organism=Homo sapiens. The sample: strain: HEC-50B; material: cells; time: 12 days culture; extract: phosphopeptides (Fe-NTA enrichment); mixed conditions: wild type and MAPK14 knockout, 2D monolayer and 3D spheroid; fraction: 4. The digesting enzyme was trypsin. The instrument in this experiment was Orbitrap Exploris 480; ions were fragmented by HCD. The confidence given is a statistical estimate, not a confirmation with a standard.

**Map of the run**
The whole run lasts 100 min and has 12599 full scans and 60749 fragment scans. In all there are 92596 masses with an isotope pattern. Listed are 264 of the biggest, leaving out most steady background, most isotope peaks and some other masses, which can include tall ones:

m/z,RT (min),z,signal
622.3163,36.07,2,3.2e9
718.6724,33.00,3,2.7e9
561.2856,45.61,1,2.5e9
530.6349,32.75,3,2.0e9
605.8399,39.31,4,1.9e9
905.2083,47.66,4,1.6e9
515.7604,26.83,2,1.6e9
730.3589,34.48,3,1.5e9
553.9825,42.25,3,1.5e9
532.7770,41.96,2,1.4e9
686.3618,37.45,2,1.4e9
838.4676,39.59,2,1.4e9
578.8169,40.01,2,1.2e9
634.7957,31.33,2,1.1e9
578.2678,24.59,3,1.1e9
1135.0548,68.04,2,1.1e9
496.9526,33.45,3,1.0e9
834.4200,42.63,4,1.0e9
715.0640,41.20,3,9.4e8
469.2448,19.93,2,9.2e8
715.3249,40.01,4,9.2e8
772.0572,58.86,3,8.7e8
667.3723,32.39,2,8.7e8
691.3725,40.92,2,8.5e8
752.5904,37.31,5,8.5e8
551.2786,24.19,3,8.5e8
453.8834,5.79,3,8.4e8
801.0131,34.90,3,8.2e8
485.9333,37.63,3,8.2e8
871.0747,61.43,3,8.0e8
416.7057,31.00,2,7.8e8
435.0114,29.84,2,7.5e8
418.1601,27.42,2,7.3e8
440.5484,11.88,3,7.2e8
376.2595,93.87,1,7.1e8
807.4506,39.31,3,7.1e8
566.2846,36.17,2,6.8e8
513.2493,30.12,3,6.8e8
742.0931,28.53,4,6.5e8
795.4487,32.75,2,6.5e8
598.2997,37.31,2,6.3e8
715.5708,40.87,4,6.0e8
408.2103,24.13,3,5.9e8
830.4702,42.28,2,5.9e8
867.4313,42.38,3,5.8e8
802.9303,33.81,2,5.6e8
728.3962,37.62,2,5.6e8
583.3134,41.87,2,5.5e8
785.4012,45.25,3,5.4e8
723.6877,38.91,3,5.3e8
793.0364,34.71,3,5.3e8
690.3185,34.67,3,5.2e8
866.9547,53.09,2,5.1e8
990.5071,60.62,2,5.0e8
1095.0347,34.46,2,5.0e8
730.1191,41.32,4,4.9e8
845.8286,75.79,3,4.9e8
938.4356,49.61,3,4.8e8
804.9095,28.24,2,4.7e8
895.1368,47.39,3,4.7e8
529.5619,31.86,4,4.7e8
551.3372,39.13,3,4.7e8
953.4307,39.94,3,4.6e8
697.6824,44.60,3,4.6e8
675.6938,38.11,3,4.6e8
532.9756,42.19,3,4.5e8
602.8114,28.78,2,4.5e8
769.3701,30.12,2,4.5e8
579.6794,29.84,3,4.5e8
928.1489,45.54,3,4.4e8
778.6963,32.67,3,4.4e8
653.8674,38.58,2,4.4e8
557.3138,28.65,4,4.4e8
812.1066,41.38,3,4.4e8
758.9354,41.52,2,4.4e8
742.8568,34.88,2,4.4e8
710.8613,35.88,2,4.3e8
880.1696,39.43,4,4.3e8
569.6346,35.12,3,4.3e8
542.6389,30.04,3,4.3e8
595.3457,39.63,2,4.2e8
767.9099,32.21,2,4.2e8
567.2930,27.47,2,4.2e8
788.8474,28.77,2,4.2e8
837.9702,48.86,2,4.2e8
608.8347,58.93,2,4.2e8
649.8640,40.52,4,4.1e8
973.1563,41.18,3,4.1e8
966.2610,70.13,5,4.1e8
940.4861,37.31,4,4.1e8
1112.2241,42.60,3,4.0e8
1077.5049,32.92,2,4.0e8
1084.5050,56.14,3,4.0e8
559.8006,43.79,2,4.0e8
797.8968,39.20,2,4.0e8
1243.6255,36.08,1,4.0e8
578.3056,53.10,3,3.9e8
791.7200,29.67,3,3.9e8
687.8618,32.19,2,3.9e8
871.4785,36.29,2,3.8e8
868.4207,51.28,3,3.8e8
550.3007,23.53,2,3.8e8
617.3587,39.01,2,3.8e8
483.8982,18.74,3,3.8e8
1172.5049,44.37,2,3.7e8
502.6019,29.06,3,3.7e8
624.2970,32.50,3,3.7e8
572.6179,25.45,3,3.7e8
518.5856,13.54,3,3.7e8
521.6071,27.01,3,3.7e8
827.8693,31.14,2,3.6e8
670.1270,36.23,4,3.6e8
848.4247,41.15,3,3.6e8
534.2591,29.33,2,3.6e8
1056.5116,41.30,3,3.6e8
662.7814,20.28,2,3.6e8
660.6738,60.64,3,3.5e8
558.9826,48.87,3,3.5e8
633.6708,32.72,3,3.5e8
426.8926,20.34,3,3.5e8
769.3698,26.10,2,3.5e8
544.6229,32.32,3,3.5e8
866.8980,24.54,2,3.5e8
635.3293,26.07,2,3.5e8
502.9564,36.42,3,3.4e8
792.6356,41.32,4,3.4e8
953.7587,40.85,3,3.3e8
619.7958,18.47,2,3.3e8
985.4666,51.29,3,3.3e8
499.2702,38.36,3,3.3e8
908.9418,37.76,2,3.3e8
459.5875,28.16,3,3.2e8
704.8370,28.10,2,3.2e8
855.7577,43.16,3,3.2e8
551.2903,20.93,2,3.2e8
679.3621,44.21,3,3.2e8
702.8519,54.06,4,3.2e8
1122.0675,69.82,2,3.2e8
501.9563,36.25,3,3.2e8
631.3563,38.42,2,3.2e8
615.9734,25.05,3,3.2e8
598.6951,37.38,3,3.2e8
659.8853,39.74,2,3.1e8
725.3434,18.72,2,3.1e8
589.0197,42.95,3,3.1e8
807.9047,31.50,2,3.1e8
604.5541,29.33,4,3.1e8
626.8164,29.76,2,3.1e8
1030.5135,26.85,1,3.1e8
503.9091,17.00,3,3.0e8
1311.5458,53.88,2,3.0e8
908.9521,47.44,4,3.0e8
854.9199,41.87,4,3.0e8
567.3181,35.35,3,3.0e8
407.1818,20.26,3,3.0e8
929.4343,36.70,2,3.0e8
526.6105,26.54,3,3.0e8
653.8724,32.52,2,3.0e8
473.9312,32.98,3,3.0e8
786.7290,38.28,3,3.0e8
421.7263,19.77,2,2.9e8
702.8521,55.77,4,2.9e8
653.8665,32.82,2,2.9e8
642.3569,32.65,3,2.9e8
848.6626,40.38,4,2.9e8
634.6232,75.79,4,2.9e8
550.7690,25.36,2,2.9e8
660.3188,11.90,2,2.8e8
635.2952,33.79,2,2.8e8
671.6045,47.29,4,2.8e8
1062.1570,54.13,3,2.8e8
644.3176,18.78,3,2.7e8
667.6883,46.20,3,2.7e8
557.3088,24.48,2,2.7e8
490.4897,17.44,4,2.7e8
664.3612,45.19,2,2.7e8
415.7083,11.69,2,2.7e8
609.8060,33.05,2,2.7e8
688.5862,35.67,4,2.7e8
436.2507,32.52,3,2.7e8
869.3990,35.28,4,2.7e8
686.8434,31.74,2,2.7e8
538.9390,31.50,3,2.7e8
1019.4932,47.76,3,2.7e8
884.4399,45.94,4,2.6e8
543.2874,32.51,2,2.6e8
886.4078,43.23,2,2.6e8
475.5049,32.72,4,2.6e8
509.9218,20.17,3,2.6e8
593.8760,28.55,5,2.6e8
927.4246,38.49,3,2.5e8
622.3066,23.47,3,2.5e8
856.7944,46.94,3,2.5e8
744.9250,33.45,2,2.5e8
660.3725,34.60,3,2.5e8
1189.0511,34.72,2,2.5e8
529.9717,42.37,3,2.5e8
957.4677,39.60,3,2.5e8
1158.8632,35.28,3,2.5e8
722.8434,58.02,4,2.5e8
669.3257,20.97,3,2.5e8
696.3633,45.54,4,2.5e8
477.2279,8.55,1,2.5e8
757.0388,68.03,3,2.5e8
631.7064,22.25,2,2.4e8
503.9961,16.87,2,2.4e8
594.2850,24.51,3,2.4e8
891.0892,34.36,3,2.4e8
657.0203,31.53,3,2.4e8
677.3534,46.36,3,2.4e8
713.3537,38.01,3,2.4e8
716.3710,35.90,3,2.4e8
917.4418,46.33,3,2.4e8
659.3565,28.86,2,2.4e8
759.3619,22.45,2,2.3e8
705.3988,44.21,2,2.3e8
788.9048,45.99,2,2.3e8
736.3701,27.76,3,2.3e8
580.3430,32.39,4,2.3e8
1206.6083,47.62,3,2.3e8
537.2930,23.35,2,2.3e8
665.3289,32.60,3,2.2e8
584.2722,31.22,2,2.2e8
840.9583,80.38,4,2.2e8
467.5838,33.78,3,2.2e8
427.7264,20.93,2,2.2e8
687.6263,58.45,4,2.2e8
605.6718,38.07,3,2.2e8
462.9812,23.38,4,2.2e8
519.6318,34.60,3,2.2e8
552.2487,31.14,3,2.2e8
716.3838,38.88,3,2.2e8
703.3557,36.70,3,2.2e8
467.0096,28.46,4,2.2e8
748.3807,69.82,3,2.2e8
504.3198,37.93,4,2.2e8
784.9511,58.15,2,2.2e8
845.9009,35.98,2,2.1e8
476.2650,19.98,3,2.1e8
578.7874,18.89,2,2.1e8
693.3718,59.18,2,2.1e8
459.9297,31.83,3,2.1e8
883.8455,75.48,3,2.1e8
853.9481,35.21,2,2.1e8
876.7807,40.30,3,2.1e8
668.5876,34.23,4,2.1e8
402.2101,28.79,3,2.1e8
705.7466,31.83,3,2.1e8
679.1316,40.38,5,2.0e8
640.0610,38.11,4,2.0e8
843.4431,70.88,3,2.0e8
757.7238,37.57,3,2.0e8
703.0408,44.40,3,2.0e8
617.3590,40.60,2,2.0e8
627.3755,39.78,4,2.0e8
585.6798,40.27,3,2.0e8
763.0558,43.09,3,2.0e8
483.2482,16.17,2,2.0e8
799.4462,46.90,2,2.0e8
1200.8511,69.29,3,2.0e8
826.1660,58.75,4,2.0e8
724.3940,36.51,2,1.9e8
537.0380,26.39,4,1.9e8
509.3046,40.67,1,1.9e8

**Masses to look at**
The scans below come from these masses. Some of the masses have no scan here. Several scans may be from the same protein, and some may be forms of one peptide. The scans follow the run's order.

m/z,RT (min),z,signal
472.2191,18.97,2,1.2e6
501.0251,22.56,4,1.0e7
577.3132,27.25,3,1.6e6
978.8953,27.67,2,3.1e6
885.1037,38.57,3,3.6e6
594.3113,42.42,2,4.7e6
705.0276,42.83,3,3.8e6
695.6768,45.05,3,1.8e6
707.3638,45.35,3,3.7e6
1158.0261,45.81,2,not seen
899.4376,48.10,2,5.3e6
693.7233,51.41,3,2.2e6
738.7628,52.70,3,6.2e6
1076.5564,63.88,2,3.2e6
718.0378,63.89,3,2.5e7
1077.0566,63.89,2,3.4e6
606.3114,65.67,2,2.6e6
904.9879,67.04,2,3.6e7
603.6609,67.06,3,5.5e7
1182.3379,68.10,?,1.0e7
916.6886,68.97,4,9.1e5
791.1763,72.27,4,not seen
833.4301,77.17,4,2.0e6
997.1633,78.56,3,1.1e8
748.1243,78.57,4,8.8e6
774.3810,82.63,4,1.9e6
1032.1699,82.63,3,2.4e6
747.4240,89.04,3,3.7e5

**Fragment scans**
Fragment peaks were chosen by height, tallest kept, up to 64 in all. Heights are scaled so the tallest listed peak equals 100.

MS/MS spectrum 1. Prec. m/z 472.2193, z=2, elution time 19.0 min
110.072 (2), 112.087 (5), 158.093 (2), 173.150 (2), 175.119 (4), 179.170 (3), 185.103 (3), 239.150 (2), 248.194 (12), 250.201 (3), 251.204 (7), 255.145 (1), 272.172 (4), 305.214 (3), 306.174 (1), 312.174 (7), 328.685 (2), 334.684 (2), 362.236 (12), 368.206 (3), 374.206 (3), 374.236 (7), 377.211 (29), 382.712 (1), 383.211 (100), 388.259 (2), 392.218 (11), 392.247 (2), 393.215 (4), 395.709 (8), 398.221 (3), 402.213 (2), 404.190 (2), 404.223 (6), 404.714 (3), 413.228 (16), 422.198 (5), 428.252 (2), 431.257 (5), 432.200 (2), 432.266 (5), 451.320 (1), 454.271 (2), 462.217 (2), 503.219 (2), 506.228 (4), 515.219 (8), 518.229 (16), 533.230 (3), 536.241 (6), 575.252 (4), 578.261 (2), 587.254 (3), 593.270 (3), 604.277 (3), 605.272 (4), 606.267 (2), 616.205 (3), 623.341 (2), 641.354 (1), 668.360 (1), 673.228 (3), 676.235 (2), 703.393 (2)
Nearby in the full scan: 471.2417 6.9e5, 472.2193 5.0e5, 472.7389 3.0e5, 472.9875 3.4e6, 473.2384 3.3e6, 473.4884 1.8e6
Fragment assignments: -
Assignment: unknown

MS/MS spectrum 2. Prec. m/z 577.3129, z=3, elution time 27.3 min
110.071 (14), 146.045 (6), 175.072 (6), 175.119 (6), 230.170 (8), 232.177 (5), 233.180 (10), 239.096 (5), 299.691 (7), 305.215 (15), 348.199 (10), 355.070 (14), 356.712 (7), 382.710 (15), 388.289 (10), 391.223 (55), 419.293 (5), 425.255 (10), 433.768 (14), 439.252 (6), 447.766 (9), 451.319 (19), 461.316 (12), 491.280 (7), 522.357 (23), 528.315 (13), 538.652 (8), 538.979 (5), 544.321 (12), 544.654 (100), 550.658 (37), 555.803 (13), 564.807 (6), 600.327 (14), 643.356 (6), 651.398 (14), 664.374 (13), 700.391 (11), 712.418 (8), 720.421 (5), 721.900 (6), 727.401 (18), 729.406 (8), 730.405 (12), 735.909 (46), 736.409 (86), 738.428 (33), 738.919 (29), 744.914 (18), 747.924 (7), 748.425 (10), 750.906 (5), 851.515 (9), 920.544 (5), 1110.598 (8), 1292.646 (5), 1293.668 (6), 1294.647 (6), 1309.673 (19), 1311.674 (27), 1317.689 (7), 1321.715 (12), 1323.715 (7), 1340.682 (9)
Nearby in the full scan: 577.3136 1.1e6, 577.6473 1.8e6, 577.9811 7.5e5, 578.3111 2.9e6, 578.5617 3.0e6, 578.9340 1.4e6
Fragment assignments: 451.319 is y1, 522.357 is y2, 651.398 is y3, 738.428 is y4, 851.515 is y5, 461.316 is b1, 299.691 is b2++, 712.418 is b3, 356.712 is b3++, 720.421 is y4-H2O, 920.544 is y6-H3PO4, 348.199 is b3-NH3++, 391.223 is b4-H3PO4++, 447.766 is b5-H3PO4++, 491.280 is b6-H3PO4++, 1110.598 is b7-H3PO4, 555.803 is b7-H3PO4++, 544.654 is p-H3PO4+++, 110.071 is immonium H, 305.215 is intact tag
Assignment: [+304.2071]-RHNS[+79.9663]ISEAK[+304.2071] (very strong)
From: 1-phosphatidylinositol 4,5-bisphosphate phosphodiesterase beta-3 (PLCB3, Q01970)

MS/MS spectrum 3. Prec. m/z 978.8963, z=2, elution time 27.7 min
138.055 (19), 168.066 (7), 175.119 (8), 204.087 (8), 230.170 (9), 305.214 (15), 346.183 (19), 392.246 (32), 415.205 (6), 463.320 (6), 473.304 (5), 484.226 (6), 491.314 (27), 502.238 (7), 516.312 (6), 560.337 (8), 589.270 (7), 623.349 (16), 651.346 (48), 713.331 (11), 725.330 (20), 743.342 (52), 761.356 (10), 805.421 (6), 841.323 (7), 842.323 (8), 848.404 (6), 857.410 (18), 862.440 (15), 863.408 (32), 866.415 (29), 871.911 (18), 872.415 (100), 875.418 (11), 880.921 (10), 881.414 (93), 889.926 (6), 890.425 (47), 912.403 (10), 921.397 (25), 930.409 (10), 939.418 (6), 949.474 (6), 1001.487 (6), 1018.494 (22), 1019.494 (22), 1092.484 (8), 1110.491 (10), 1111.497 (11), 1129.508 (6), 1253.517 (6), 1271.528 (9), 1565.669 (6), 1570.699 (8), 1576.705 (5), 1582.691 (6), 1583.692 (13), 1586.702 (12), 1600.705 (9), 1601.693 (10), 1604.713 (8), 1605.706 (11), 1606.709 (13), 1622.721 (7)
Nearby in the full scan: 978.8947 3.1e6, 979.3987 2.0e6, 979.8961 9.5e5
Fragment assignments: 175.119 is y1, 346.183 is y4, 841.323 is y9, 392.246 is b1, 491.314 is b2, 651.346 is b3, 805.421 is b5, 862.440 is b6, 949.474 is b7, 415.205 is y5-H3PO4, 502.238 is y6-H3PO4, 589.270 is y7-H3PO4, 743.342 is y9-H3PO4, 473.304 is b2-H2O, 1018.494 is b8-H3PO4, 463.320 is a2, 623.349 is a3, 305.214 is intact tag, 1019.494 is b8-H3PO4 isotope
Assignment: [+304.2071]-SVC[+57.0215]PGGSS[+79.9663]PGSSS[+79.9663]GGGR (strong) or [+304.2071]-SVC[+57.0215]PGGSS[+79.9663]PGSS[+79.9663]SGGGR (very weak)
These differ only in where the modification sits.
From: Ankyrin repeat domain-containing protein SOWAHC (SOWAHC, Q53LP3)

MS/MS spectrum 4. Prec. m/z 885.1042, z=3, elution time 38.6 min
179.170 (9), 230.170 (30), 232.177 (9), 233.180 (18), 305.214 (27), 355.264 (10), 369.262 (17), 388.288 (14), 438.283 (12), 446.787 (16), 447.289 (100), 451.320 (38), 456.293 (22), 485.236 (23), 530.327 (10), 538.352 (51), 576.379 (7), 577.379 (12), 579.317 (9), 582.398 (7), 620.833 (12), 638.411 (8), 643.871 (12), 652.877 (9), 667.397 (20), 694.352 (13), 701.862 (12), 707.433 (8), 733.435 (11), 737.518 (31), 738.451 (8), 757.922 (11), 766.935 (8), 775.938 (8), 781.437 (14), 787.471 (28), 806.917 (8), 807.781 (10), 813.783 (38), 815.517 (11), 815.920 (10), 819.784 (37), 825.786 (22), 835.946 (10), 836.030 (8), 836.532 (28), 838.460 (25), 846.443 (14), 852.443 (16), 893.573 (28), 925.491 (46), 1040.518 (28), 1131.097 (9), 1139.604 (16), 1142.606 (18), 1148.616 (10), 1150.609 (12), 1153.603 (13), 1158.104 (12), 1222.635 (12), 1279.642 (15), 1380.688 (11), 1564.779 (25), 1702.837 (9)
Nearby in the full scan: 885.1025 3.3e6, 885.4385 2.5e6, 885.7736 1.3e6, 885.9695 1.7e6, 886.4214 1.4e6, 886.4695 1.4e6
Fragment assignments: 451.320 is y1, 538.352 is y2, 667.397 is y3, 781.437 is y4, 838.460 is y5, 925.491 is y6, 1040.518 is y7, 1153.603 is y8, 737.518 is b1, 369.262 is b1++, 1279.642 is y10-H3PO4, 1380.688 is y11-H3PO4, 1564.779 is y13-H3PO4, 893.573 is b3-H3PO4, 447.289 is b3-H3PO4++, 579.317 is b5-H2O++, 701.862 is b8-H3PO4++, 815.920 is b10-H3PO4++, 852.443 is p-H3PO4+++, 305.214 is intact tag
Assignment: [+304.2071]-K[+304.2071]SS[+79.9663]PSTGS[+79.9663]LDSGNESK[+304.2071] (moderate) or [+304.2071]-K[+304.2071]SS[+79.9663]PS[+79.9663]TGSLDSGNESK[+304.2071] (very weak)
These differ only in where the modification sits.
From: Arf-GAP with coiled-coil, ANK repeat and PH domain-containing protein 2 (ACAP2, Q15057)

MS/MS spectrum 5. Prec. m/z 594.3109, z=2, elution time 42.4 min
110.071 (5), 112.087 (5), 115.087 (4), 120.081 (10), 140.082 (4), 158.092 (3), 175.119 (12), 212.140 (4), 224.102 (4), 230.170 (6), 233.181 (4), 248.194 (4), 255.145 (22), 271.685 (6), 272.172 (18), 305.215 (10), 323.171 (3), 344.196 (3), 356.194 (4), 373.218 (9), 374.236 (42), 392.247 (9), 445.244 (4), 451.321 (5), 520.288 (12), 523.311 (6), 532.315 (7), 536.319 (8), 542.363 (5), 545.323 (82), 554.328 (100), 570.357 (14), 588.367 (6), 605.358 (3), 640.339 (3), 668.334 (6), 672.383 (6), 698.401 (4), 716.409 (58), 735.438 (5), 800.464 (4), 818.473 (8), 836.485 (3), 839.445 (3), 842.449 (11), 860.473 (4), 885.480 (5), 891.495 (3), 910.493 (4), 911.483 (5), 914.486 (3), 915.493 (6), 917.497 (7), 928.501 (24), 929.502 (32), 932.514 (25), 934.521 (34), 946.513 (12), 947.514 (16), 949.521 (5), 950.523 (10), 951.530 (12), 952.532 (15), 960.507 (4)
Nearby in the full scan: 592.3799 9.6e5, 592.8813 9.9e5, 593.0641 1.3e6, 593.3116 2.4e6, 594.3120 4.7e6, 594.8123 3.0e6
Fragment assignments: 175.119 is y1, 272.172 is y2, 373.218 is y3, 520.288 is y4, 716.409 is y6, 668.334 is b3, 158.092 is y1-NH3, 255.145 is y2-NH3, 356.194 is y3-NH3, 698.401 is y6-H2O, 570.357 is b3-H3PO4, 818.473 is b5-H3PO4, 640.339 is a3, 545.323 is p-H3PO4++, 344.196 is internal-PVF, 445.244 is internal-PVFT, 112.087 is immonium R-NH3, 120.081 is immonium F, 305.215 is intact tag
Assignment: [+304.2071]-S[+79.9663]PVFTPR (very strong)
From: Isoform 3 of Guanine nucleotide exchange factor VAV2 (VAV2, P52735-3)

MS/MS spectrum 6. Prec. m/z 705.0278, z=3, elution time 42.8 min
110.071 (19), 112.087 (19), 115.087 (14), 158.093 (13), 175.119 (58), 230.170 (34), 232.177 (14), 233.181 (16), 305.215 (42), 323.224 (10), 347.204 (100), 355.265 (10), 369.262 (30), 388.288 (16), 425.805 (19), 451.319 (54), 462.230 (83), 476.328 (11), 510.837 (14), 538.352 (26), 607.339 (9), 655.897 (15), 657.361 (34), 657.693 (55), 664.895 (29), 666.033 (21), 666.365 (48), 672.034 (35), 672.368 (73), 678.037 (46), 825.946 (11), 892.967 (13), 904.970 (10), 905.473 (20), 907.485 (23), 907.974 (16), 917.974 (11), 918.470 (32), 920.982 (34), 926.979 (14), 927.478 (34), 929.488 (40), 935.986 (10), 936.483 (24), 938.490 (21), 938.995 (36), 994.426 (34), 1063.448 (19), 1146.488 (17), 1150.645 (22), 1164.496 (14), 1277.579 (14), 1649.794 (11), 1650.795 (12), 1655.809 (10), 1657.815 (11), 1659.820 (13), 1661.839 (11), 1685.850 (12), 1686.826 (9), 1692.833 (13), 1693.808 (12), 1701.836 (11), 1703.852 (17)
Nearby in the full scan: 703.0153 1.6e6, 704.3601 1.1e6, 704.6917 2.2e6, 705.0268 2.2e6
Fragment assignments: 175.119 is y1, 347.204 is y3, 462.230 is y4, 994.426 is y9, 369.262 is b1++, 425.805 is b2++, 476.328 is b3++, 158.093 is y1-NH3, 1063.448 is y10-H3PO4, 1164.496 is y11-H3PO4, 1277.579 is y12-H3PO4, 510.837 is b4-H3PO4++, 672.034 is p-H3PO4+++, 112.087 is immonium R-NH3, 305.215 is intact tag, 672.368 is p-H3PO4+++ isotope
Assignment: [+304.2071]-K[+304.2071]LTS[+79.9663]SGC[+57.0215]IDDATR isolated at M+1 (strong)
From: Inositol hexakisphosphate and diphosphoinositol-pentakisphosphate kinase 2 (PPIP5K2, O43314)

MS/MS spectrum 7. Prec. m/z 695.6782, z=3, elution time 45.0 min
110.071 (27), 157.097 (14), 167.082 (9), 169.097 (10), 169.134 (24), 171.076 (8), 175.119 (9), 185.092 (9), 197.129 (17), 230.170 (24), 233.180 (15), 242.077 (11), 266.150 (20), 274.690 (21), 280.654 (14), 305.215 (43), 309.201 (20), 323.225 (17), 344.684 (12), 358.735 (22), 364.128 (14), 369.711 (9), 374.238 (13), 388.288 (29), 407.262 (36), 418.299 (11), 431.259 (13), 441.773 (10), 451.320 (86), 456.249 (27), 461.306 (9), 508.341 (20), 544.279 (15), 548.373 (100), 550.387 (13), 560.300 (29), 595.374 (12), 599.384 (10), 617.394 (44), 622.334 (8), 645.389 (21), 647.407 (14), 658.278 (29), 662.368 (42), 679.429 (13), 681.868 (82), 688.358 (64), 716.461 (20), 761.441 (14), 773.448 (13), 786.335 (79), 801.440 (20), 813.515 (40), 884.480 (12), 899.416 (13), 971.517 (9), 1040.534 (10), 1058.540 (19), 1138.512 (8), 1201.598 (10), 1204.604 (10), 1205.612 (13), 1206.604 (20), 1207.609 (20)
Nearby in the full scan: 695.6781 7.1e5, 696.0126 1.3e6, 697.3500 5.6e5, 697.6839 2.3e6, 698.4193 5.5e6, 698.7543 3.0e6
Fragment assignments: 451.320 is y1, 548.373 is y2, 274.690 is y2++, 456.249 is y5++, 658.278 is b3, 786.335 is b4, 899.416 is b5, 617.394 is y3-H3PO4, 309.201 is y3-H3PO4++, 716.461 is y4-H3PO4, 358.735 is y4-H3PO4++, 813.515 is y5-H3PO4, 407.262 is y5-H3PO4++, 431.259 is b2-H3PO4, 560.300 is b3-H3PO4, 688.358 is b4-H3PO4, 801.440 is b5-H3PO4, 157.097 is internal-SP-CO, 167.082 is internal-SP-H2O, 169.134 is internal-PV-CO, 185.092 is internal-SP, 197.129 is internal-PV, 364.128 is internal-PVS[+79.9663], 305.215 is intact tag
Assignment: [+304.2071]-S[+79.9663]GEQITSSPVS[+79.9663]PK[+304.2071] (very strong)
From: Inositol hexakisphosphate and diphosphoinositol-pentakisphosphate kinase 2 (PPIP5K2, O43314)

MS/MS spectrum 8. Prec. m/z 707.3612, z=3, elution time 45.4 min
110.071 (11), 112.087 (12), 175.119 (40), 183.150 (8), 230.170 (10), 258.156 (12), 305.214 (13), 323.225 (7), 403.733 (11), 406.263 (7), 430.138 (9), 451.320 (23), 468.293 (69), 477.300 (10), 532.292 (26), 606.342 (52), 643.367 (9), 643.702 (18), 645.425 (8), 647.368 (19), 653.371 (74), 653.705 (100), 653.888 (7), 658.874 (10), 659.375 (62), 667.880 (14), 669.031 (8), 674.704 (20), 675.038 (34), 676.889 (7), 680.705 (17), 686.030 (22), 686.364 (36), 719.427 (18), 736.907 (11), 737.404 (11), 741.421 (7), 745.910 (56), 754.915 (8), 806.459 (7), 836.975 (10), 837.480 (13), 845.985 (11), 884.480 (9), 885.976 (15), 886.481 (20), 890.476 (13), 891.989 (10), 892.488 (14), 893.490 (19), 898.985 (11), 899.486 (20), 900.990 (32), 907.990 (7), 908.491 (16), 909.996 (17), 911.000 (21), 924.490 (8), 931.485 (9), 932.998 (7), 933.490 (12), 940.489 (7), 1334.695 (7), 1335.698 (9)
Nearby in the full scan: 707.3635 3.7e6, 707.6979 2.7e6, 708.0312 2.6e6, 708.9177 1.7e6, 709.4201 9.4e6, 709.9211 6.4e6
Fragment assignments: 175.119 is y1, 532.292 is y4, 406.263 is b1, 477.300 is b2, 606.342 is b3, 719.427 is b4, 806.459 is b5, 893.490 is b6, 667.880 is b10++, 258.156 is y2-CH4SO, 468.293 is y4-CH4SO, 658.874 is b10-H2O++, 659.375 is b10-NH3++, 745.910 is b12-H3PO4++, 924.490 is b15-H3PO4++, 674.704 is p-H3PO4+++, 686.030 is p-CH4SO+++, 112.087 is immonium R-NH3, 305.214 is intact tag, 675.038 is p-H3PO4+++ isotope, 686.364 is p-CH4SO+++ isotope
Assignment: [+304.2071]-TAEISSTALRSS[+79.9663]PIM[+15.9949]R (strong) or [+304.2071]-TAEISSTALRS[+79.9663]SPIM[+15.9949]R (very weak)
These differ only in where the modification sits.
From: Inositol hexakisphosphate and diphosphoinositol-pentakisphosphate kinase 2 (PPIP5K2, O43314)

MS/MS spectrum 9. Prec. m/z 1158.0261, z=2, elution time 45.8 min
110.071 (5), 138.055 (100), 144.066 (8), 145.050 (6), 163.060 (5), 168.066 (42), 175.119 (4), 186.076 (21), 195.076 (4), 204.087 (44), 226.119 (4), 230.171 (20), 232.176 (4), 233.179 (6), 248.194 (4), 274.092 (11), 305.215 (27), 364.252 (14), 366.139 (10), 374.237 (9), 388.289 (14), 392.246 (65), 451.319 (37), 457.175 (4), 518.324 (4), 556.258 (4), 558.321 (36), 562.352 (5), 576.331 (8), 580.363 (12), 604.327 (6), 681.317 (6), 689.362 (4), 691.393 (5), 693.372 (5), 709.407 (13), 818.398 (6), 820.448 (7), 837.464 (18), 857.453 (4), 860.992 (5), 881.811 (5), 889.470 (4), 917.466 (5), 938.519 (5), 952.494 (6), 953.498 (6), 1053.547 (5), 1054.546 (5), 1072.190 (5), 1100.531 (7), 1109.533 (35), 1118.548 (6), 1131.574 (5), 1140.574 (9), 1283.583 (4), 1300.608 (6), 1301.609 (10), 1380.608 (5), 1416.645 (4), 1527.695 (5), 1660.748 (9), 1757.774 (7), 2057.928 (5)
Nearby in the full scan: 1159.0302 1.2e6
Fragment assignments: 451.319 is y1, 580.363 is y2, 709.407 is y3, 837.464 is y4, 952.494 is y5, 1053.547 is y6, 1140.574 is y7, 1300.608 is y8, 392.246 is b1, 562.352 is y2-H2O, 691.393 is y3-H2O, 1283.583 is y8-NH3, 558.321 is b3-H3PO4, 917.466 is b6-H3PO4, 1380.608 is b10-H3PO4, 364.252 is a1, 305.215 is intact tag, 953.498 is y5 isotope, 1054.546 is y6 isotope
Assignment: [+304.2071]-SPS[+79.9663]PFDC[+57.0215]STDQEEK[+304.2071] (very strong)
From: Chromodomain-helicase-DNA-binding protein 6 (CHD6, Q8TD26)

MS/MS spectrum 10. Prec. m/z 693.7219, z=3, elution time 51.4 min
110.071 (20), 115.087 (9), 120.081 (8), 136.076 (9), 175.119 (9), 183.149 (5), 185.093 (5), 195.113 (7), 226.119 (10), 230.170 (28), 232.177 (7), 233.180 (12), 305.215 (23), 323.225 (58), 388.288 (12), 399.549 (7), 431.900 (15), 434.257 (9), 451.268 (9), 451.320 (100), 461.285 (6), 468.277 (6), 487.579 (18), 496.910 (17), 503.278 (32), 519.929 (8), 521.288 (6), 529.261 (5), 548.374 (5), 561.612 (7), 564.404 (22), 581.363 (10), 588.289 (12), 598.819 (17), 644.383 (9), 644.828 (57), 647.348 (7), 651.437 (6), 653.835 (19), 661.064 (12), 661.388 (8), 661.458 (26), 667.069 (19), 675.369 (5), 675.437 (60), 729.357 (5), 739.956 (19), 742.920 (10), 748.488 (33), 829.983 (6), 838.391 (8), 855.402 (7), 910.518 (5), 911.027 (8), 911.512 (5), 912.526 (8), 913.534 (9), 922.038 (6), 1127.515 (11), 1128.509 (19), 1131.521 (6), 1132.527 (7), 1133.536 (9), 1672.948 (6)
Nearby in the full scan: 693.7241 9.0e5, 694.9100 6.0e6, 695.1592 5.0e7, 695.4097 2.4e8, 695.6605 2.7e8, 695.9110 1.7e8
Fragment assignments: -
Assignment: no confident match

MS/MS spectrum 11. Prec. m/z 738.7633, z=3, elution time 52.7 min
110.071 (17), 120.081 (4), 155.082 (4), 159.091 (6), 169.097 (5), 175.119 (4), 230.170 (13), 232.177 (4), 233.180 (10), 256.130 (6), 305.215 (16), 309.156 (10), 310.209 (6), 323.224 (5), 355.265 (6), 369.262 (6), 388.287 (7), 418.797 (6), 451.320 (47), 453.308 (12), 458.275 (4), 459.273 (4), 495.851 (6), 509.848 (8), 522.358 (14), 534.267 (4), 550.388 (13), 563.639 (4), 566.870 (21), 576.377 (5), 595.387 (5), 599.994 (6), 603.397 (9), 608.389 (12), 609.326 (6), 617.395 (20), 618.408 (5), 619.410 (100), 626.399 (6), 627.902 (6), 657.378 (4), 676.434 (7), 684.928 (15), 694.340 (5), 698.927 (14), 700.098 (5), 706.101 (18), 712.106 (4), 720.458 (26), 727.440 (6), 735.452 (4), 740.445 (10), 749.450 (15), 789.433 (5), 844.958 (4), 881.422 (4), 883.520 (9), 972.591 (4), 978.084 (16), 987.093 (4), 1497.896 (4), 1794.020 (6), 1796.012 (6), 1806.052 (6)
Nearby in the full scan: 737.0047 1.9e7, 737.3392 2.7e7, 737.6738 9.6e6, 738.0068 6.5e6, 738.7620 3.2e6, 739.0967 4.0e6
Fragment assignments: 451.320 is y1, 522.358 is y2, 619.410 is y3, 310.209 is y3++, 720.458 is y4, 883.520 is y5, 369.262 is b1++, 418.797 is b2++, 453.308 is b3-H3PO4++, 509.848 is b4-H3PO4++, 566.870 is b5-H3PO4++, 617.395 is b6-H3PO4++, 657.378 is b6-H2O++, 698.927 is b7-H3PO4++, 1497.896 is b8-H3PO4, 749.450 is b8-H3PO4++, 789.433 is b8-H2O++, 706.101 is p-H3PO4+++, 169.097 is internal-PA, 305.215 is intact tag
Assignment: [+304.2071]-K[+304.2071]VS[+79.9663]LNTYTPAK[+304.2071] (very strong)
From: Inositol hexakisphosphate and diphosphoinositol-pentakisphosphate kinase 2 (PPIP5K2, O43314)

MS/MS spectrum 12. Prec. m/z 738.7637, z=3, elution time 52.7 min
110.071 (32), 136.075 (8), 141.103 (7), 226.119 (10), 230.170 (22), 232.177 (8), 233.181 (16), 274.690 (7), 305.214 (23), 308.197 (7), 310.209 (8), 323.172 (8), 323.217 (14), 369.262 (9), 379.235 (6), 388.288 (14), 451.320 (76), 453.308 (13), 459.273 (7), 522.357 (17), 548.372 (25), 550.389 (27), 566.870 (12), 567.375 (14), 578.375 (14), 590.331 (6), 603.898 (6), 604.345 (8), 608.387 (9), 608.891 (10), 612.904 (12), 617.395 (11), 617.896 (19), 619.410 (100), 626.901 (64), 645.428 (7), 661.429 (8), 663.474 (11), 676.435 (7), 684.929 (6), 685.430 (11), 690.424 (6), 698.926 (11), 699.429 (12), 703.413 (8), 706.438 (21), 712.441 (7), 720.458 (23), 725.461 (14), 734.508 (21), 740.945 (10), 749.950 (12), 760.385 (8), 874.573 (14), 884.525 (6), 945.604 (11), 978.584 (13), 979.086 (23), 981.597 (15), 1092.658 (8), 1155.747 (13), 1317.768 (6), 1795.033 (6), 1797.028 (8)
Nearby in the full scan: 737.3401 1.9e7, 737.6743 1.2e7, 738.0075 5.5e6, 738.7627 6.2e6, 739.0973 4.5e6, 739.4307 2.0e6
The same precursor as scan 11 and at about the same time. Shared peaks include that scan's b1++, y1, y2, y3, y3++ and y4.
Fragment assignments: 451.320 is y1, 522.357 is y2, 619.410 is y3, 310.209 is y3++, 720.458 is y4, 369.262 is b1++, 453.308 is b3-H3PO4++, 566.870 is b5-H3PO4++, 617.395 is b6-H3PO4++, 698.926 is b7-H3PO4++, 136.075 is immonium Y, 305.214 is intact tag, 567.375 is b5-H3PO4++ isotope, 699.429 is b7-H3PO4++ isotope
Assignment: [+304.2071]-K[+304.2071]VS[+79.9663]LNTYTPAK[+304.2071] (very strong)
From: Inositol hexakisphosphate and diphosphoinositol-pentakisphosphate kinase 2 (PPIP5K2, O43314)

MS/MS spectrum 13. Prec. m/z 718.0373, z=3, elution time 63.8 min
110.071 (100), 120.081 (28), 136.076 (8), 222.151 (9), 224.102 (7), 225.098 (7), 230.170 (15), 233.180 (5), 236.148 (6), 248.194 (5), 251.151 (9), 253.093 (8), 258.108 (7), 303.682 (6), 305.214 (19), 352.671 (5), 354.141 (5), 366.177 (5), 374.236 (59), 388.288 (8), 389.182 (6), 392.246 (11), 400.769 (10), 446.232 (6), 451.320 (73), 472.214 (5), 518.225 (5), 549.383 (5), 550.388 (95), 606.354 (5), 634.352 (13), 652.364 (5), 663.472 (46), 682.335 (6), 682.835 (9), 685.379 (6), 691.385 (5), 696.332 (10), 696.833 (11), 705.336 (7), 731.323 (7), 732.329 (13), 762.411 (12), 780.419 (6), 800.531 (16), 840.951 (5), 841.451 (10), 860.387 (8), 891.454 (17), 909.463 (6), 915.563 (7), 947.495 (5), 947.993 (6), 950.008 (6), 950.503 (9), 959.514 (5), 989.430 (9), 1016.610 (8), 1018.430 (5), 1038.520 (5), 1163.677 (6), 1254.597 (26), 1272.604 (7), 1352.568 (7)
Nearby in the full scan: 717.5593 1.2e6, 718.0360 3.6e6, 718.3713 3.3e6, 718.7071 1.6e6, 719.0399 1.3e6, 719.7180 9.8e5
Fragment assignments: 451.320 is y1, 550.388 is y2, 663.472 is y3, 800.531 is y4, 400.769 is y4++, 915.563 is y5, 1016.610 is y6, 1163.677 is y7, 840.951 is y11++, 472.214 is b1, 732.329 is b3, 860.387 is b4, 989.430 is b5, 1352.568 is b8, 634.352 is b3-H3PO4, 762.411 is b4-H3PO4, 891.454 is b5-H3PO4, 1038.520 is b6-H3PO4, 1254.597 is b8-H3PO4, 696.332 is b9-H3PO4++, 685.379 is p-H3PO4+++, 225.098 is internal-DH-CO, 251.151 is internal-HL, 253.093 is internal-DH, 258.108 is internal-QE, 354.141 is internal-TDH, 366.177 is internal-DHL, 389.182 is internal-PYQ, 518.225 is internal-PYQE, 110.071 is immonium H, 120.081 is immonium F, 136.076 is immonium Y, 305.214 is intact tag, 696.833 is b9-H3PO4++ isotope
Assignment: [+304.2071]-S[+79.9663]PYQEFTDHLVK[+304.2071] (very strong)
From: Small ribosomal subunit protein uS5 (RPS2, P15880)

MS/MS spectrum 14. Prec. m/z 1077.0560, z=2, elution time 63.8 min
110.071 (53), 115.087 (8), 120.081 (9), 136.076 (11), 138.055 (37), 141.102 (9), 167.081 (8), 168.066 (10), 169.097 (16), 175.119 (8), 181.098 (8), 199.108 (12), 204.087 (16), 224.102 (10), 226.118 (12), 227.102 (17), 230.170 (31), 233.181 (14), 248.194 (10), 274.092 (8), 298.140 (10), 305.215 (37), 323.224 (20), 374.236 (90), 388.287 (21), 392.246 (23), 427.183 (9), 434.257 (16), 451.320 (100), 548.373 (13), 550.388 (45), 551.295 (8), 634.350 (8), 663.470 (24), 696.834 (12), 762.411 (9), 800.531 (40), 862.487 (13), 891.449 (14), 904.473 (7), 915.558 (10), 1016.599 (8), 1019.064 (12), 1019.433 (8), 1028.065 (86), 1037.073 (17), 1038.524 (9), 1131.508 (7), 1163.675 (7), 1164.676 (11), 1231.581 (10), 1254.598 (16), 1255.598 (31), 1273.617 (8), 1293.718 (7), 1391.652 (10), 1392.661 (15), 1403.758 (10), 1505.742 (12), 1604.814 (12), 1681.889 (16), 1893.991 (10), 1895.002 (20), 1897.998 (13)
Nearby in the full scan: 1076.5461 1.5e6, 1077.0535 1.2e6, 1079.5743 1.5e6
Fragment assignments: 451.320 is y1, 550.388 is y2, 663.470 is y3, 800.531 is y4, 915.558 is y5, 1016.599 is y6, 1163.675 is y7, 1403.758 is y9-NH3, 634.350 is b3-H3PO4, 762.411 is b4-H3PO4, 891.449 is b5-H3PO4, 1038.524 is b6-H3PO4, 1254.598 is b8-H3PO4, 1391.652 is b9-H3PO4, 110.071 is immonium H, 120.081 is immonium F, 136.076 is immonium Y, 305.215 is intact tag, 1164.676 is y7 isotope, 1255.598 is b8-H3PO4 isotope, 1392.661 is b9-H3PO4 isotope
Assignment: [+304.2071]-S[+79.9663]PYQEFTDHLVK[+304.2071] isolated at M+1 (very strong)
From: Small ribosomal subunit protein uS5 (RPS2, P15880)

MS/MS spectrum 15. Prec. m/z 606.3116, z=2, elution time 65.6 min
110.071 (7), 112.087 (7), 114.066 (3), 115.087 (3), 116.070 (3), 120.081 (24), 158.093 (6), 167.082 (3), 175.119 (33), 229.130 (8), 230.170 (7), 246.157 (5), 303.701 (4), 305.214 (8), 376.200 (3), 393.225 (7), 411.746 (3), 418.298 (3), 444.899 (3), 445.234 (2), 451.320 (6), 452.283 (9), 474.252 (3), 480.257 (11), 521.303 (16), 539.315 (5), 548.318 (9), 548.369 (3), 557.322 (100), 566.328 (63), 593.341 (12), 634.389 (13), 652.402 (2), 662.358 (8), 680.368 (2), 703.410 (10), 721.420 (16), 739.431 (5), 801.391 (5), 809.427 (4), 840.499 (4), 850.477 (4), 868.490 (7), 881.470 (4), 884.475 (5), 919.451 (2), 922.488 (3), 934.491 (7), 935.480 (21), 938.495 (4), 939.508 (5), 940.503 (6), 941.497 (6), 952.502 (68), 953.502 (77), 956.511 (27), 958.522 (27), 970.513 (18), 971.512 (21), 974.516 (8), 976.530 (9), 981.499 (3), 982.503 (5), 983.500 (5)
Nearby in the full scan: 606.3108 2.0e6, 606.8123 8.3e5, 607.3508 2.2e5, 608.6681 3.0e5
Fragment assignments: 175.119 is y1, 246.157 is y2, 393.225 is y3, 480.257 is y4, 593.341 is y5, 452.283 is b1, 158.093 is y1-NH3, 229.130 is y2-NH3, 376.200 is y3-NH3, 662.358 is y6-H3PO4, 521.303 is b2-H3PO4, 634.389 is b3-H3PO4, 721.420 is b4-H3PO4, 801.391 is b4-H2O, 868.490 is b5-H3PO4, 557.322 is p-H3PO4++, 112.087 is immonium R-NH3, 120.081 is immonium F, 305.214 is intact tag
Assignment: [+304.2071]-FS[+79.9663]ISFAR (very strong)
From: Inositol hexakisphosphate and diphosphoinositol-pentakisphosphate kinase 2 (PPIP5K2, O43314)

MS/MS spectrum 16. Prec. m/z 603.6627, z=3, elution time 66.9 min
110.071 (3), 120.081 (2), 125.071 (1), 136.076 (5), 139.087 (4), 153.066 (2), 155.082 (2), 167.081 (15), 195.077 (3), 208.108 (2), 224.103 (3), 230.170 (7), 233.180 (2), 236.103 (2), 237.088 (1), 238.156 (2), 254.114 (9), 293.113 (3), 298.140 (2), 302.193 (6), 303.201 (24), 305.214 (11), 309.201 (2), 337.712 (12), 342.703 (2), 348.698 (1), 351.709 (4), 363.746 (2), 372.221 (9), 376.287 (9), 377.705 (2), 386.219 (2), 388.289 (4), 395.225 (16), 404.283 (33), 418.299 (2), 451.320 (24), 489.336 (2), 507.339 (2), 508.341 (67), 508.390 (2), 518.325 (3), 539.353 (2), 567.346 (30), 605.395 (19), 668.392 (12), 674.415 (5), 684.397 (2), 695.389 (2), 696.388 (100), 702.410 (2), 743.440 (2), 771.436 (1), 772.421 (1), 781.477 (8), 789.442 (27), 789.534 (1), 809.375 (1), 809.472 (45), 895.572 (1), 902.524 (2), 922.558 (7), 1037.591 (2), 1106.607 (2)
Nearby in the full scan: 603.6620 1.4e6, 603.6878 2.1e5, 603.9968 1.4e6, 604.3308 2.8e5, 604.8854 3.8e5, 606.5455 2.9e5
Fragment assignments: 451.320 is y1, 508.341 is y2, 605.395 is y3, 303.201 is y3++, 404.283 is b1, 567.346 is b2, 696.388 is b3, 809.472 is b4, 922.558 is b5, 1037.591 is b6, 674.415 is y4-H3PO4, 337.712 is y4-H3PO4++, 789.442 is y5-H3PO4, 395.225 is y5-H3PO4++, 902.524 is y6-H3PO4, 1106.607 is b7-H3PO4, 376.287 is a1, 539.353 is a2, 668.392 is a3, 781.477 is a4, 155.082 is internal-PG, 293.113 is internal-YE, 136.076 is immonium Y, 305.214 is intact tag
Assignment: [+304.2071]-VYELLDS[+79.9663]PGK[+304.2071] (very strong)
From: Bifunctional phosphoribosylaminoimidazole carboxylase/phosphoribosylaminoimidazole succinocarboxamide synthetase (PAICS, P22234)

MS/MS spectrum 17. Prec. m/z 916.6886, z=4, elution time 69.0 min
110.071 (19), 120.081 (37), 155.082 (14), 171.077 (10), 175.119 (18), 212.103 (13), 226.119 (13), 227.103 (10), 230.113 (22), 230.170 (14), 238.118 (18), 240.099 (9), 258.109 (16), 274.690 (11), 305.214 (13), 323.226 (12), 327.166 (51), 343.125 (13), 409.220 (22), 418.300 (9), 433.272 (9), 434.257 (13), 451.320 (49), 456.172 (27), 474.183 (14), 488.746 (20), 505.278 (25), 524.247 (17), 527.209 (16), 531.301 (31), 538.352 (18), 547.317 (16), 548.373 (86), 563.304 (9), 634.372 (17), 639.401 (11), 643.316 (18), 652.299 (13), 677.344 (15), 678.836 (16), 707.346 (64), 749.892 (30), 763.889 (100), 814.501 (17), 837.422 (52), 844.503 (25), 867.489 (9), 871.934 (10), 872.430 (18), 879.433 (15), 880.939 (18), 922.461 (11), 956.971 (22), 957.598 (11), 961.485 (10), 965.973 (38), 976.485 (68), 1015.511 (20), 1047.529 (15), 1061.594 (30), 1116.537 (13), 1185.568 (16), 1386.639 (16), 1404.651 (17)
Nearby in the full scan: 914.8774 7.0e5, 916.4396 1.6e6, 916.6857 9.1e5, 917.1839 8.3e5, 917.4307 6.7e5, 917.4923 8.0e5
Fragment assignments: 175.119 is y1, 409.220 is y3, 524.247 is y4, 652.299 is y5, 879.433 is y7, 976.485 is y8, 488.746 is y8++, 1047.529 is y9, 433.272 is b1, 547.317 is b2, 563.304 is b8++, 643.316 is b9++, 678.836 is b10++, 707.346 is b11++, 763.889 is b12++, 837.422 is b13++, 880.939 is b14++, 1116.537 is y10-H3PO4, 1404.651 is y14-H3PO4, 871.934 is b14-H2O++, 872.430 is b14-NH3++, 922.461 is b15-H2O++, 965.973 is b16-H2O++, 1015.511 is b17-H2O++, 212.103 is internal-NP, 110.071 is immonium H, 120.081 is immonium F, 305.214 is intact tag
Assignment: [+304.2071]-QNPTVGSHC[+57.0215]AGLFSTSVLGGSSS[+79.9663]APNLQDYAR isolated at M+1 (very weak) or [+304.2071]-QNPTVGSHC[+57.0215]AGLFS[+79.9663]TSVLGGSSSAPNLQDYAR isolated at M+1 (very weak) or [+304.2071]-QNPTVGSHC[+57.0215]AGLFST[+79.9663]SVLGGSSSAPNLQDYAR isolated at M+1 (very weak) or [+304.2071]-QNPTVGSHC[+57.0215]AGLFSTS[+79.9663]VLGGSSSAPNLQDYAR isolated at M+1 (very weak)
These differ only in where the modification sits.
From: Inositol hexakisphosphate and diphosphoinositol-pentakisphosphate kinase 2 (PPIP5K2, O43314)

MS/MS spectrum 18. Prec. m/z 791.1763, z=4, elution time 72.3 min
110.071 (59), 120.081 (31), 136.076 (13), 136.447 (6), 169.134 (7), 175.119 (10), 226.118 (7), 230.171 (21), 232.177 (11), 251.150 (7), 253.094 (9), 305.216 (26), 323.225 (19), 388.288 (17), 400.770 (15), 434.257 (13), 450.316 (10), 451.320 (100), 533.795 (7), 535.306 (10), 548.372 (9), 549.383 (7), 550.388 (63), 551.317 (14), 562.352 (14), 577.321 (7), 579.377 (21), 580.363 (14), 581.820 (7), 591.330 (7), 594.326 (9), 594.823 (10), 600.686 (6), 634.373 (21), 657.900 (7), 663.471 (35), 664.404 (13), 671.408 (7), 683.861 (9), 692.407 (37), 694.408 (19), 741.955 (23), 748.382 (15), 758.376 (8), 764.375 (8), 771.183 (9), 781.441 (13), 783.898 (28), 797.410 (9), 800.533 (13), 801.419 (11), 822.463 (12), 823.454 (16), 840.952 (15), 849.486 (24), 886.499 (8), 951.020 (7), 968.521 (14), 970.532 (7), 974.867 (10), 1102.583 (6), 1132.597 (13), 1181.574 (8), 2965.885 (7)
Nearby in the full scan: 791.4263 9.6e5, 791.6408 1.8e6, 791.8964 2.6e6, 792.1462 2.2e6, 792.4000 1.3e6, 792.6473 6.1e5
Compared with scan 13, the neutral mass is about 1009.59 Da heavier. The peaks in common include scan 13's y1, y2, y3, y4, y4++ and y11++.
Fragment assignments: 451.320 is y1, 550.388 is y2, 663.471 is y3, 800.533 is y4, 400.770 is y4++, 840.952 is y11++, 434.257 is b1, 535.306 is b2, 634.373 is b3, 781.441 is b4, 657.900 is b6++, 1181.574 is b14++, 692.407 is b7-H3PO4++, 822.463 is b9-H3PO4++, 886.499 is b10-H3PO4++, 951.020 is b11-H3PO4++, 1132.597 is b14-H3PO4++, 251.150 is internal-HL, 253.094 is internal-DH, 110.071 is immonium H, 120.081 is immonium F, 136.076 is immonium Y, 305.216 is intact tag
Assignment: [+304.2071]-ETVFTK[+304.2071]S[+79.9663]PYQEFTDHLVK[+304.2071] (very strong)
From: Small ribosomal subunit protein uS5 (RPS2, P15880)

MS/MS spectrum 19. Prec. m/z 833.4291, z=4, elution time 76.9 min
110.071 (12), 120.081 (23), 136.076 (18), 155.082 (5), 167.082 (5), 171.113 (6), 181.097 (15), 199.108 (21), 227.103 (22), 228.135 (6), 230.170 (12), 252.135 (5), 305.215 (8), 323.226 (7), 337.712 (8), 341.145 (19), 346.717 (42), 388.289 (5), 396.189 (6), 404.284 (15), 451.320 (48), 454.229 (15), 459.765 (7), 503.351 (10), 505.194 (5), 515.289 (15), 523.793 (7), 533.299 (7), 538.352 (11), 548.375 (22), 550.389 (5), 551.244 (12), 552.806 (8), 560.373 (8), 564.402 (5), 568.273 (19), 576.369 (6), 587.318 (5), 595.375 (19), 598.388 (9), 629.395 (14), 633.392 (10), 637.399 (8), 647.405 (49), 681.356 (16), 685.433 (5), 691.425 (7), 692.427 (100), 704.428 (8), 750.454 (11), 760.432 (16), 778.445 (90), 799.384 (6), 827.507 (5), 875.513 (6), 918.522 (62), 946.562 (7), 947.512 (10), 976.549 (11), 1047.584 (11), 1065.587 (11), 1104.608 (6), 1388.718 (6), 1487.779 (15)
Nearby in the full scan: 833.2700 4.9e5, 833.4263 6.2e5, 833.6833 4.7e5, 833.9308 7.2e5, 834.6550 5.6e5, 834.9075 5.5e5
Fragment assignments: 451.320 is y1, 538.352 is y2, 595.375 is y3, 692.427 is y4, 346.717 is y4++, 918.522 is y6, 459.765 is y6++, 1065.587 is y7, 533.299 is y7++, 760.432 is y11++, 404.284 is b1, 503.351 is b2, 560.373 is b3, 647.405 is b4, 778.445 is b5, 976.549 is b7, 1047.584 is b8, 1104.608 is b9, 337.712 is y4-H2O++, 629.395 is b4-H2O, 1388.718 is b13-H3PO4, 1487.779 is b14-H3PO4, 750.454 is a5, 155.082 is internal-PG, 171.113 is internal-PT-CO, 181.097 is internal-PT-H2O, 199.108 is internal-PT, 227.103 is internal-PE, 228.135 is internal-NL, 341.145 is internal-PEN, 454.229 is internal-PENL, 568.273 is internal-PENLN, 681.356 is internal-PENLNL, 120.081 is immonium F, 305.215 is intact tag
Assignment: [+304.2071]-VVGSMPTAGS[+79.9663]AGSVPENLNLFPEPGSK[+304.2071] (moderate) or [+304.2071]-VVGSMPTAGSAGS[+79.9663]VPENLNLFPEPGSK[+304.2071] (very weak)
These differ only in where the modification sits.
From: Stromal membrane-associated protein 2 (SMAP2, Q8WU79)

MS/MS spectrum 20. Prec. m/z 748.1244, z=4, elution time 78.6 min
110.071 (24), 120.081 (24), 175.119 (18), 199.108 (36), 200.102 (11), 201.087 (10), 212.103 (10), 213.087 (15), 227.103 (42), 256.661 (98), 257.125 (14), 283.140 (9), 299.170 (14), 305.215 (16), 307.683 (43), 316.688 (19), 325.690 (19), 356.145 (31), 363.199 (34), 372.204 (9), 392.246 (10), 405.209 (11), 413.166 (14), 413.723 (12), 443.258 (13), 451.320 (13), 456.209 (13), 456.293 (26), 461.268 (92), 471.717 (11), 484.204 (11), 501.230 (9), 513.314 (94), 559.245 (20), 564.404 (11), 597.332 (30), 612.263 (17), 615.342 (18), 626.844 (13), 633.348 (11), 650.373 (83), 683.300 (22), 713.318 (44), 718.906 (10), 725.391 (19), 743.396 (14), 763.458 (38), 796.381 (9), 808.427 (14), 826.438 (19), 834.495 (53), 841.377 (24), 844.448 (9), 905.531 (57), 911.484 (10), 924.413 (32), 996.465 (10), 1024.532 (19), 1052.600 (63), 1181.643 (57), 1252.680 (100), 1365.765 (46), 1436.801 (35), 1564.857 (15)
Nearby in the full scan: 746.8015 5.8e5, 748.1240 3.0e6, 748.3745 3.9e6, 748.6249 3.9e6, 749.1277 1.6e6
Fragment assignments: 175.119 is y1, 456.293 is y4, 513.314 is y5, 650.373 is y6, 325.690 is y6++, 763.458 is y7, 834.495 is y8, 905.531 is y9, 1052.600 is y10, 1181.643 is y11, 1252.680 is y12, 626.844 is y12++, 1365.765 is y13, 1436.801 is y14, 718.906 is y14++, 1564.857 is y15, 911.484 is y18++, 1024.532 is y20++, 392.246 is b1, 559.245 is b2, 713.318 is b4, 841.377 is b5, 633.348 is y6-NH3, 461.268 is b2-H3PO4, 615.342 is b4-H3PO4, 743.396 is b5-H3PO4, 844.448 is b6-H3PO4, 924.413 is b6-H2O, 199.108 is internal-TP, 200.102 is internal-AQ, 201.087 is internal-AE, 227.103 is internal-PE, 257.125 is internal-GAQ, 283.140 is internal-PGQ, 356.145 is internal-PEE, 413.166 is internal-PEEG, 456.209 is internal-QTPE, 484.204 is internal-PEEGA, 612.263 is internal-PEEGAQ, 110.071 is immonium H, 120.081 is immonium F, 305.215 is intact tag
Assignment: [+304.2071]-SS[+79.9663]PGQTPEEGAQALAEFAALHGPALR (very strong)
From: Tubulin--tyrosine ligase-like protein 12 (TTLL12, Q14166)

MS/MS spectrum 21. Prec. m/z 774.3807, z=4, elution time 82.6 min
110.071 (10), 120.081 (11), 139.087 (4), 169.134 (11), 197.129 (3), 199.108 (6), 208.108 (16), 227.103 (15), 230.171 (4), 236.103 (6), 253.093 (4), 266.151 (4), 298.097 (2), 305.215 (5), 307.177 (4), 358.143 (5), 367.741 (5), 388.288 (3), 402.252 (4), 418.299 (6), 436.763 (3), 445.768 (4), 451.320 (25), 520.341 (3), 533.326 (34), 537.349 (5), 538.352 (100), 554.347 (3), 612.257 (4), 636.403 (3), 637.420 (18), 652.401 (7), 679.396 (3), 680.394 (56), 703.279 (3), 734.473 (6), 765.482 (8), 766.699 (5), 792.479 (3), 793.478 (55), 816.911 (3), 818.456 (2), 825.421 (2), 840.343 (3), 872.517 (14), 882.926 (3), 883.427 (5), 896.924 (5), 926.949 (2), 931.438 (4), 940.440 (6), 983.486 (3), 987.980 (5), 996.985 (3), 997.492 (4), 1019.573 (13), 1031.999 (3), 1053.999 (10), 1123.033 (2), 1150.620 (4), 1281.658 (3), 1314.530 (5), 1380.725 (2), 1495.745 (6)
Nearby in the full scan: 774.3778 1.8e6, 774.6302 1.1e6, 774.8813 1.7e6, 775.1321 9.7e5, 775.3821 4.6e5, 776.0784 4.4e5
Fragment assignments: 451.320 is y1, 538.352 is y2, 637.420 is y3, 734.473 is y4, 367.741 is y4++, 418.299 is b1, 533.326 is b2, 680.394 is b3, 793.478 is b4, 1019.573 is b6, 1150.620 is b7, 1281.658 is b8, 1380.725 is b9, 1495.745 is b10, 816.911 is b11++, 896.924 is b12++, 940.440 is b13++, 996.985 is b14++, 1053.999 is b15++, 520.341 is y2-H2O, 402.252 is y5-H3PO4++, 445.768 is y6-H3PO4++, 872.517 is b5-H2O, 931.438 is b13-H2O++, 987.980 is b14-H2O++, 652.401 is a3, 765.482 is a4, 169.134 is internal-PV-CO, 197.129 is internal-PV, 199.108 is internal-PE-CO, 227.103 is internal-PE, 253.093 is internal-DH, 298.097 is internal-HC[+57.0215], 358.143 is internal-PEM, 703.279 is internal-PEMMVD, 110.071 is immonium H, 120.081 is immonium F, 305.215 is intact tag, 997.492 is b14++ isotope
Assignment: [+304.2071]-LDFLPEMMVDHC[+57.0215]SLNSS[+79.9663]PVSK[+304.2071] (strong)
From: Isoform 4 of CUGBP Elav-like family member 1 (CELF1, Q92879-4)

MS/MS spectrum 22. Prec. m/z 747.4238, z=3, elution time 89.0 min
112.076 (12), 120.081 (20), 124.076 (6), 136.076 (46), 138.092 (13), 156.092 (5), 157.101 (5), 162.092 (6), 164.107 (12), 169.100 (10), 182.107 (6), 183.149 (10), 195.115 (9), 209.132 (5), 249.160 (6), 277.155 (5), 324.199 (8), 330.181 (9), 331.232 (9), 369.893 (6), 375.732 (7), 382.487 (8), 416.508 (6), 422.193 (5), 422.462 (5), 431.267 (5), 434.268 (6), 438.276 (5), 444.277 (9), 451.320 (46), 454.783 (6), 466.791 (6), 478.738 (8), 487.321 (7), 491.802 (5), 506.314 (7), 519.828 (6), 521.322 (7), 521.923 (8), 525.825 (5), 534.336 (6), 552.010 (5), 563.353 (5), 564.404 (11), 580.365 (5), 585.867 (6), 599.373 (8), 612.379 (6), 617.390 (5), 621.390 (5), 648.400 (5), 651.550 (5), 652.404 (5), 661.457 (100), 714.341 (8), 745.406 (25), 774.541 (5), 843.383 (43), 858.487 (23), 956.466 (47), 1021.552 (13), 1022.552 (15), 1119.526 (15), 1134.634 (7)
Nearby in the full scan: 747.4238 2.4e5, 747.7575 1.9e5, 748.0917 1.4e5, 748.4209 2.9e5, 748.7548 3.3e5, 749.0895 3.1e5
Fragment assignments: 451.320 is y1, 564.404 is y2, 661.457 is y3, 331.232 is y3++, 774.541 is y4, 714.341 is b3, 843.383 is b4, 956.466 is b5, 1119.526 is b6, 487.321 is b2-H3PO4, 745.406 is b4-H3PO4, 858.487 is b5-H3PO4, 1021.552 is b6-H3PO4, 1134.634 is b7-H3PO4, 249.160 is internal-IY-CO, 277.155 is internal-IY, 120.081 is immonium F, 136.076 is immonium Y, 1022.552 is b6-H3PO4 isotope
Assignment: [+304.2071]-S[+79.9663]LEEIYLFSLPIK[+304.2071] (very strong)
From: Small ribosomal subunit protein uS5 (RPS2, P15880)

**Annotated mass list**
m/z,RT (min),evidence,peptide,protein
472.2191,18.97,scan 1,no label,-
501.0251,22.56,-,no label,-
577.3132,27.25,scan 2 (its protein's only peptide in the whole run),[+304.2071]-RHNS[+79.9663]ISEAK[+304.2071],PLCB3 (rests on one peptide)
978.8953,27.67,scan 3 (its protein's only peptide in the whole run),[+304.2071]-SVC[+57.0215]PGGSS[+79.9663]PGSSS[+79.9663]GGGR (site uncertain),SOWAHC (rests on one peptide)
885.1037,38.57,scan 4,[+304.2071]-K[+304.2071]SS[+79.9663]PSTGS[+79.9663]LDSGNESK[+304.2071] (site uncertain),ACAP2
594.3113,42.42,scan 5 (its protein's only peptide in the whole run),[+304.2071]-S[+79.9663]PVFTPR,VAV2 (rests on one peptide)
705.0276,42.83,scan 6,[+304.2071]-K[+304.2071]LTS[+79.9663]SGC[+57.0215]IDDATR isolated at M+1,PPIP5K2
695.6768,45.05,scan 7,[+304.2071]-S[+79.9663]GEQITSSPVS[+79.9663]PK[+304.2071],PPIP5K2
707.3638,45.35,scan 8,[+304.2071]-TAEISSTALRSS[+79.9663]PIM[+15.9949]R (site uncertain),PPIP5K2
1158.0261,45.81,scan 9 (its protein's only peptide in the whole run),[+304.2071]-SPS[+79.9663]PFDC[+57.0215]STDQEEK[+304.2071],CHD6 (rests on one peptide)
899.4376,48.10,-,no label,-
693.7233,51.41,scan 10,no label,-
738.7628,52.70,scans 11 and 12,[+304.2071]-K[+304.2071]VS[+79.9663]LNTYTPAK[+304.2071],PPIP5K2
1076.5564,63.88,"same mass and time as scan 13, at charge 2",[+304.2071]-S[+79.9663]PYQEFTDHLVK[+304.2071],RPS2
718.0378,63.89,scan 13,[+304.2071]-S[+79.9663]PYQEFTDHLVK[+304.2071],RPS2
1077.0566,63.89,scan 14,[+304.2071]-S[+79.9663]PYQEFTDHLVK[+304.2071] isolated at M+1,RPS2
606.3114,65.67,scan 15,[+304.2071]-FS[+79.9663]ISFAR,PPIP5K2
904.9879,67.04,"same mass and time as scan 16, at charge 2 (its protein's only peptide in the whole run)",[+304.2071]-VYELLDS[+79.9663]PGK[+304.2071],PAICS (rests on one peptide)
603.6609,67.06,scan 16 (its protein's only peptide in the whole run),[+304.2071]-VYELLDS[+79.9663]PGK[+304.2071],PAICS (rests on one peptide)
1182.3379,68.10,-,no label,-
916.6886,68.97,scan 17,[+304.2071]-QNPTVGSHC[+57.0215]AGLFSTSVLGGSSS[+79.9663]APNLQDYAR isolated at M+1 (site uncertain),PPIP5K2
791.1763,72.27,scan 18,[+304.2071]-ETVFTK[+304.2071]S[+79.9663]PYQEFTDHLVK[+304.2071],RPS2
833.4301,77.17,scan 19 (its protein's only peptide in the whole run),[+304.2071]-VVGSMPTAGS[+79.9663]AGSVPENLNLFPEPGSK[+304.2071] (site uncertain),SMAP2 (rests on one peptide)
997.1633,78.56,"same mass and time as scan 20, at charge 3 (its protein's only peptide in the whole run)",[+304.2071]-SS[+79.9663]PGQTPEEGAQALAEFAALHGPALR,TTLL12 (rests on one peptide)
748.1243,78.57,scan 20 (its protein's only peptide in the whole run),[+304.2071]-SS[+79.9663]PGQTPEEGAQALAEFAALHGPALR,TTLL12 (rests on one peptide)
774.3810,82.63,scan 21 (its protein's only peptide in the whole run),[+304.2071]-LDFLPEMMVDHC[+57.0215]SLNSS[+79.9663]PVSK[+304.2071],CELF1 (rests on one peptide)
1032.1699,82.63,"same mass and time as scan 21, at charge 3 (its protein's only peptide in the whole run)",[+304.2071]-LDFLPEMMVDHC[+57.0215]SLNSS[+79.9663]PVSK[+304.2071],CELF1 (rests on one peptide)
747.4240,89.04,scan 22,[+304.2071]-S[+79.9663]LEEIYLFSLPIK[+304.2071],RPS2

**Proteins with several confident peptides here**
- Scans 6, 7, 8, 11, 12, 15 and 17: 6 peptides of Inositol hexakisphosphate and diphosphoinositol-pentakisphosphate kinase 2 (PPIP5K2, O43314). These scans cover residues 1006-1018, 1052-1083, 1088-1100, 1107-1113, 1161-1176 and 1178-1188 of its 1243 residues.
- Scans 13, 14, 18 and 22: 3 peptides of Small ribosomal subunit protein uS5 (RPS2, P15880). These scans cover residues 77-89 and 258-275 of its 293 residues.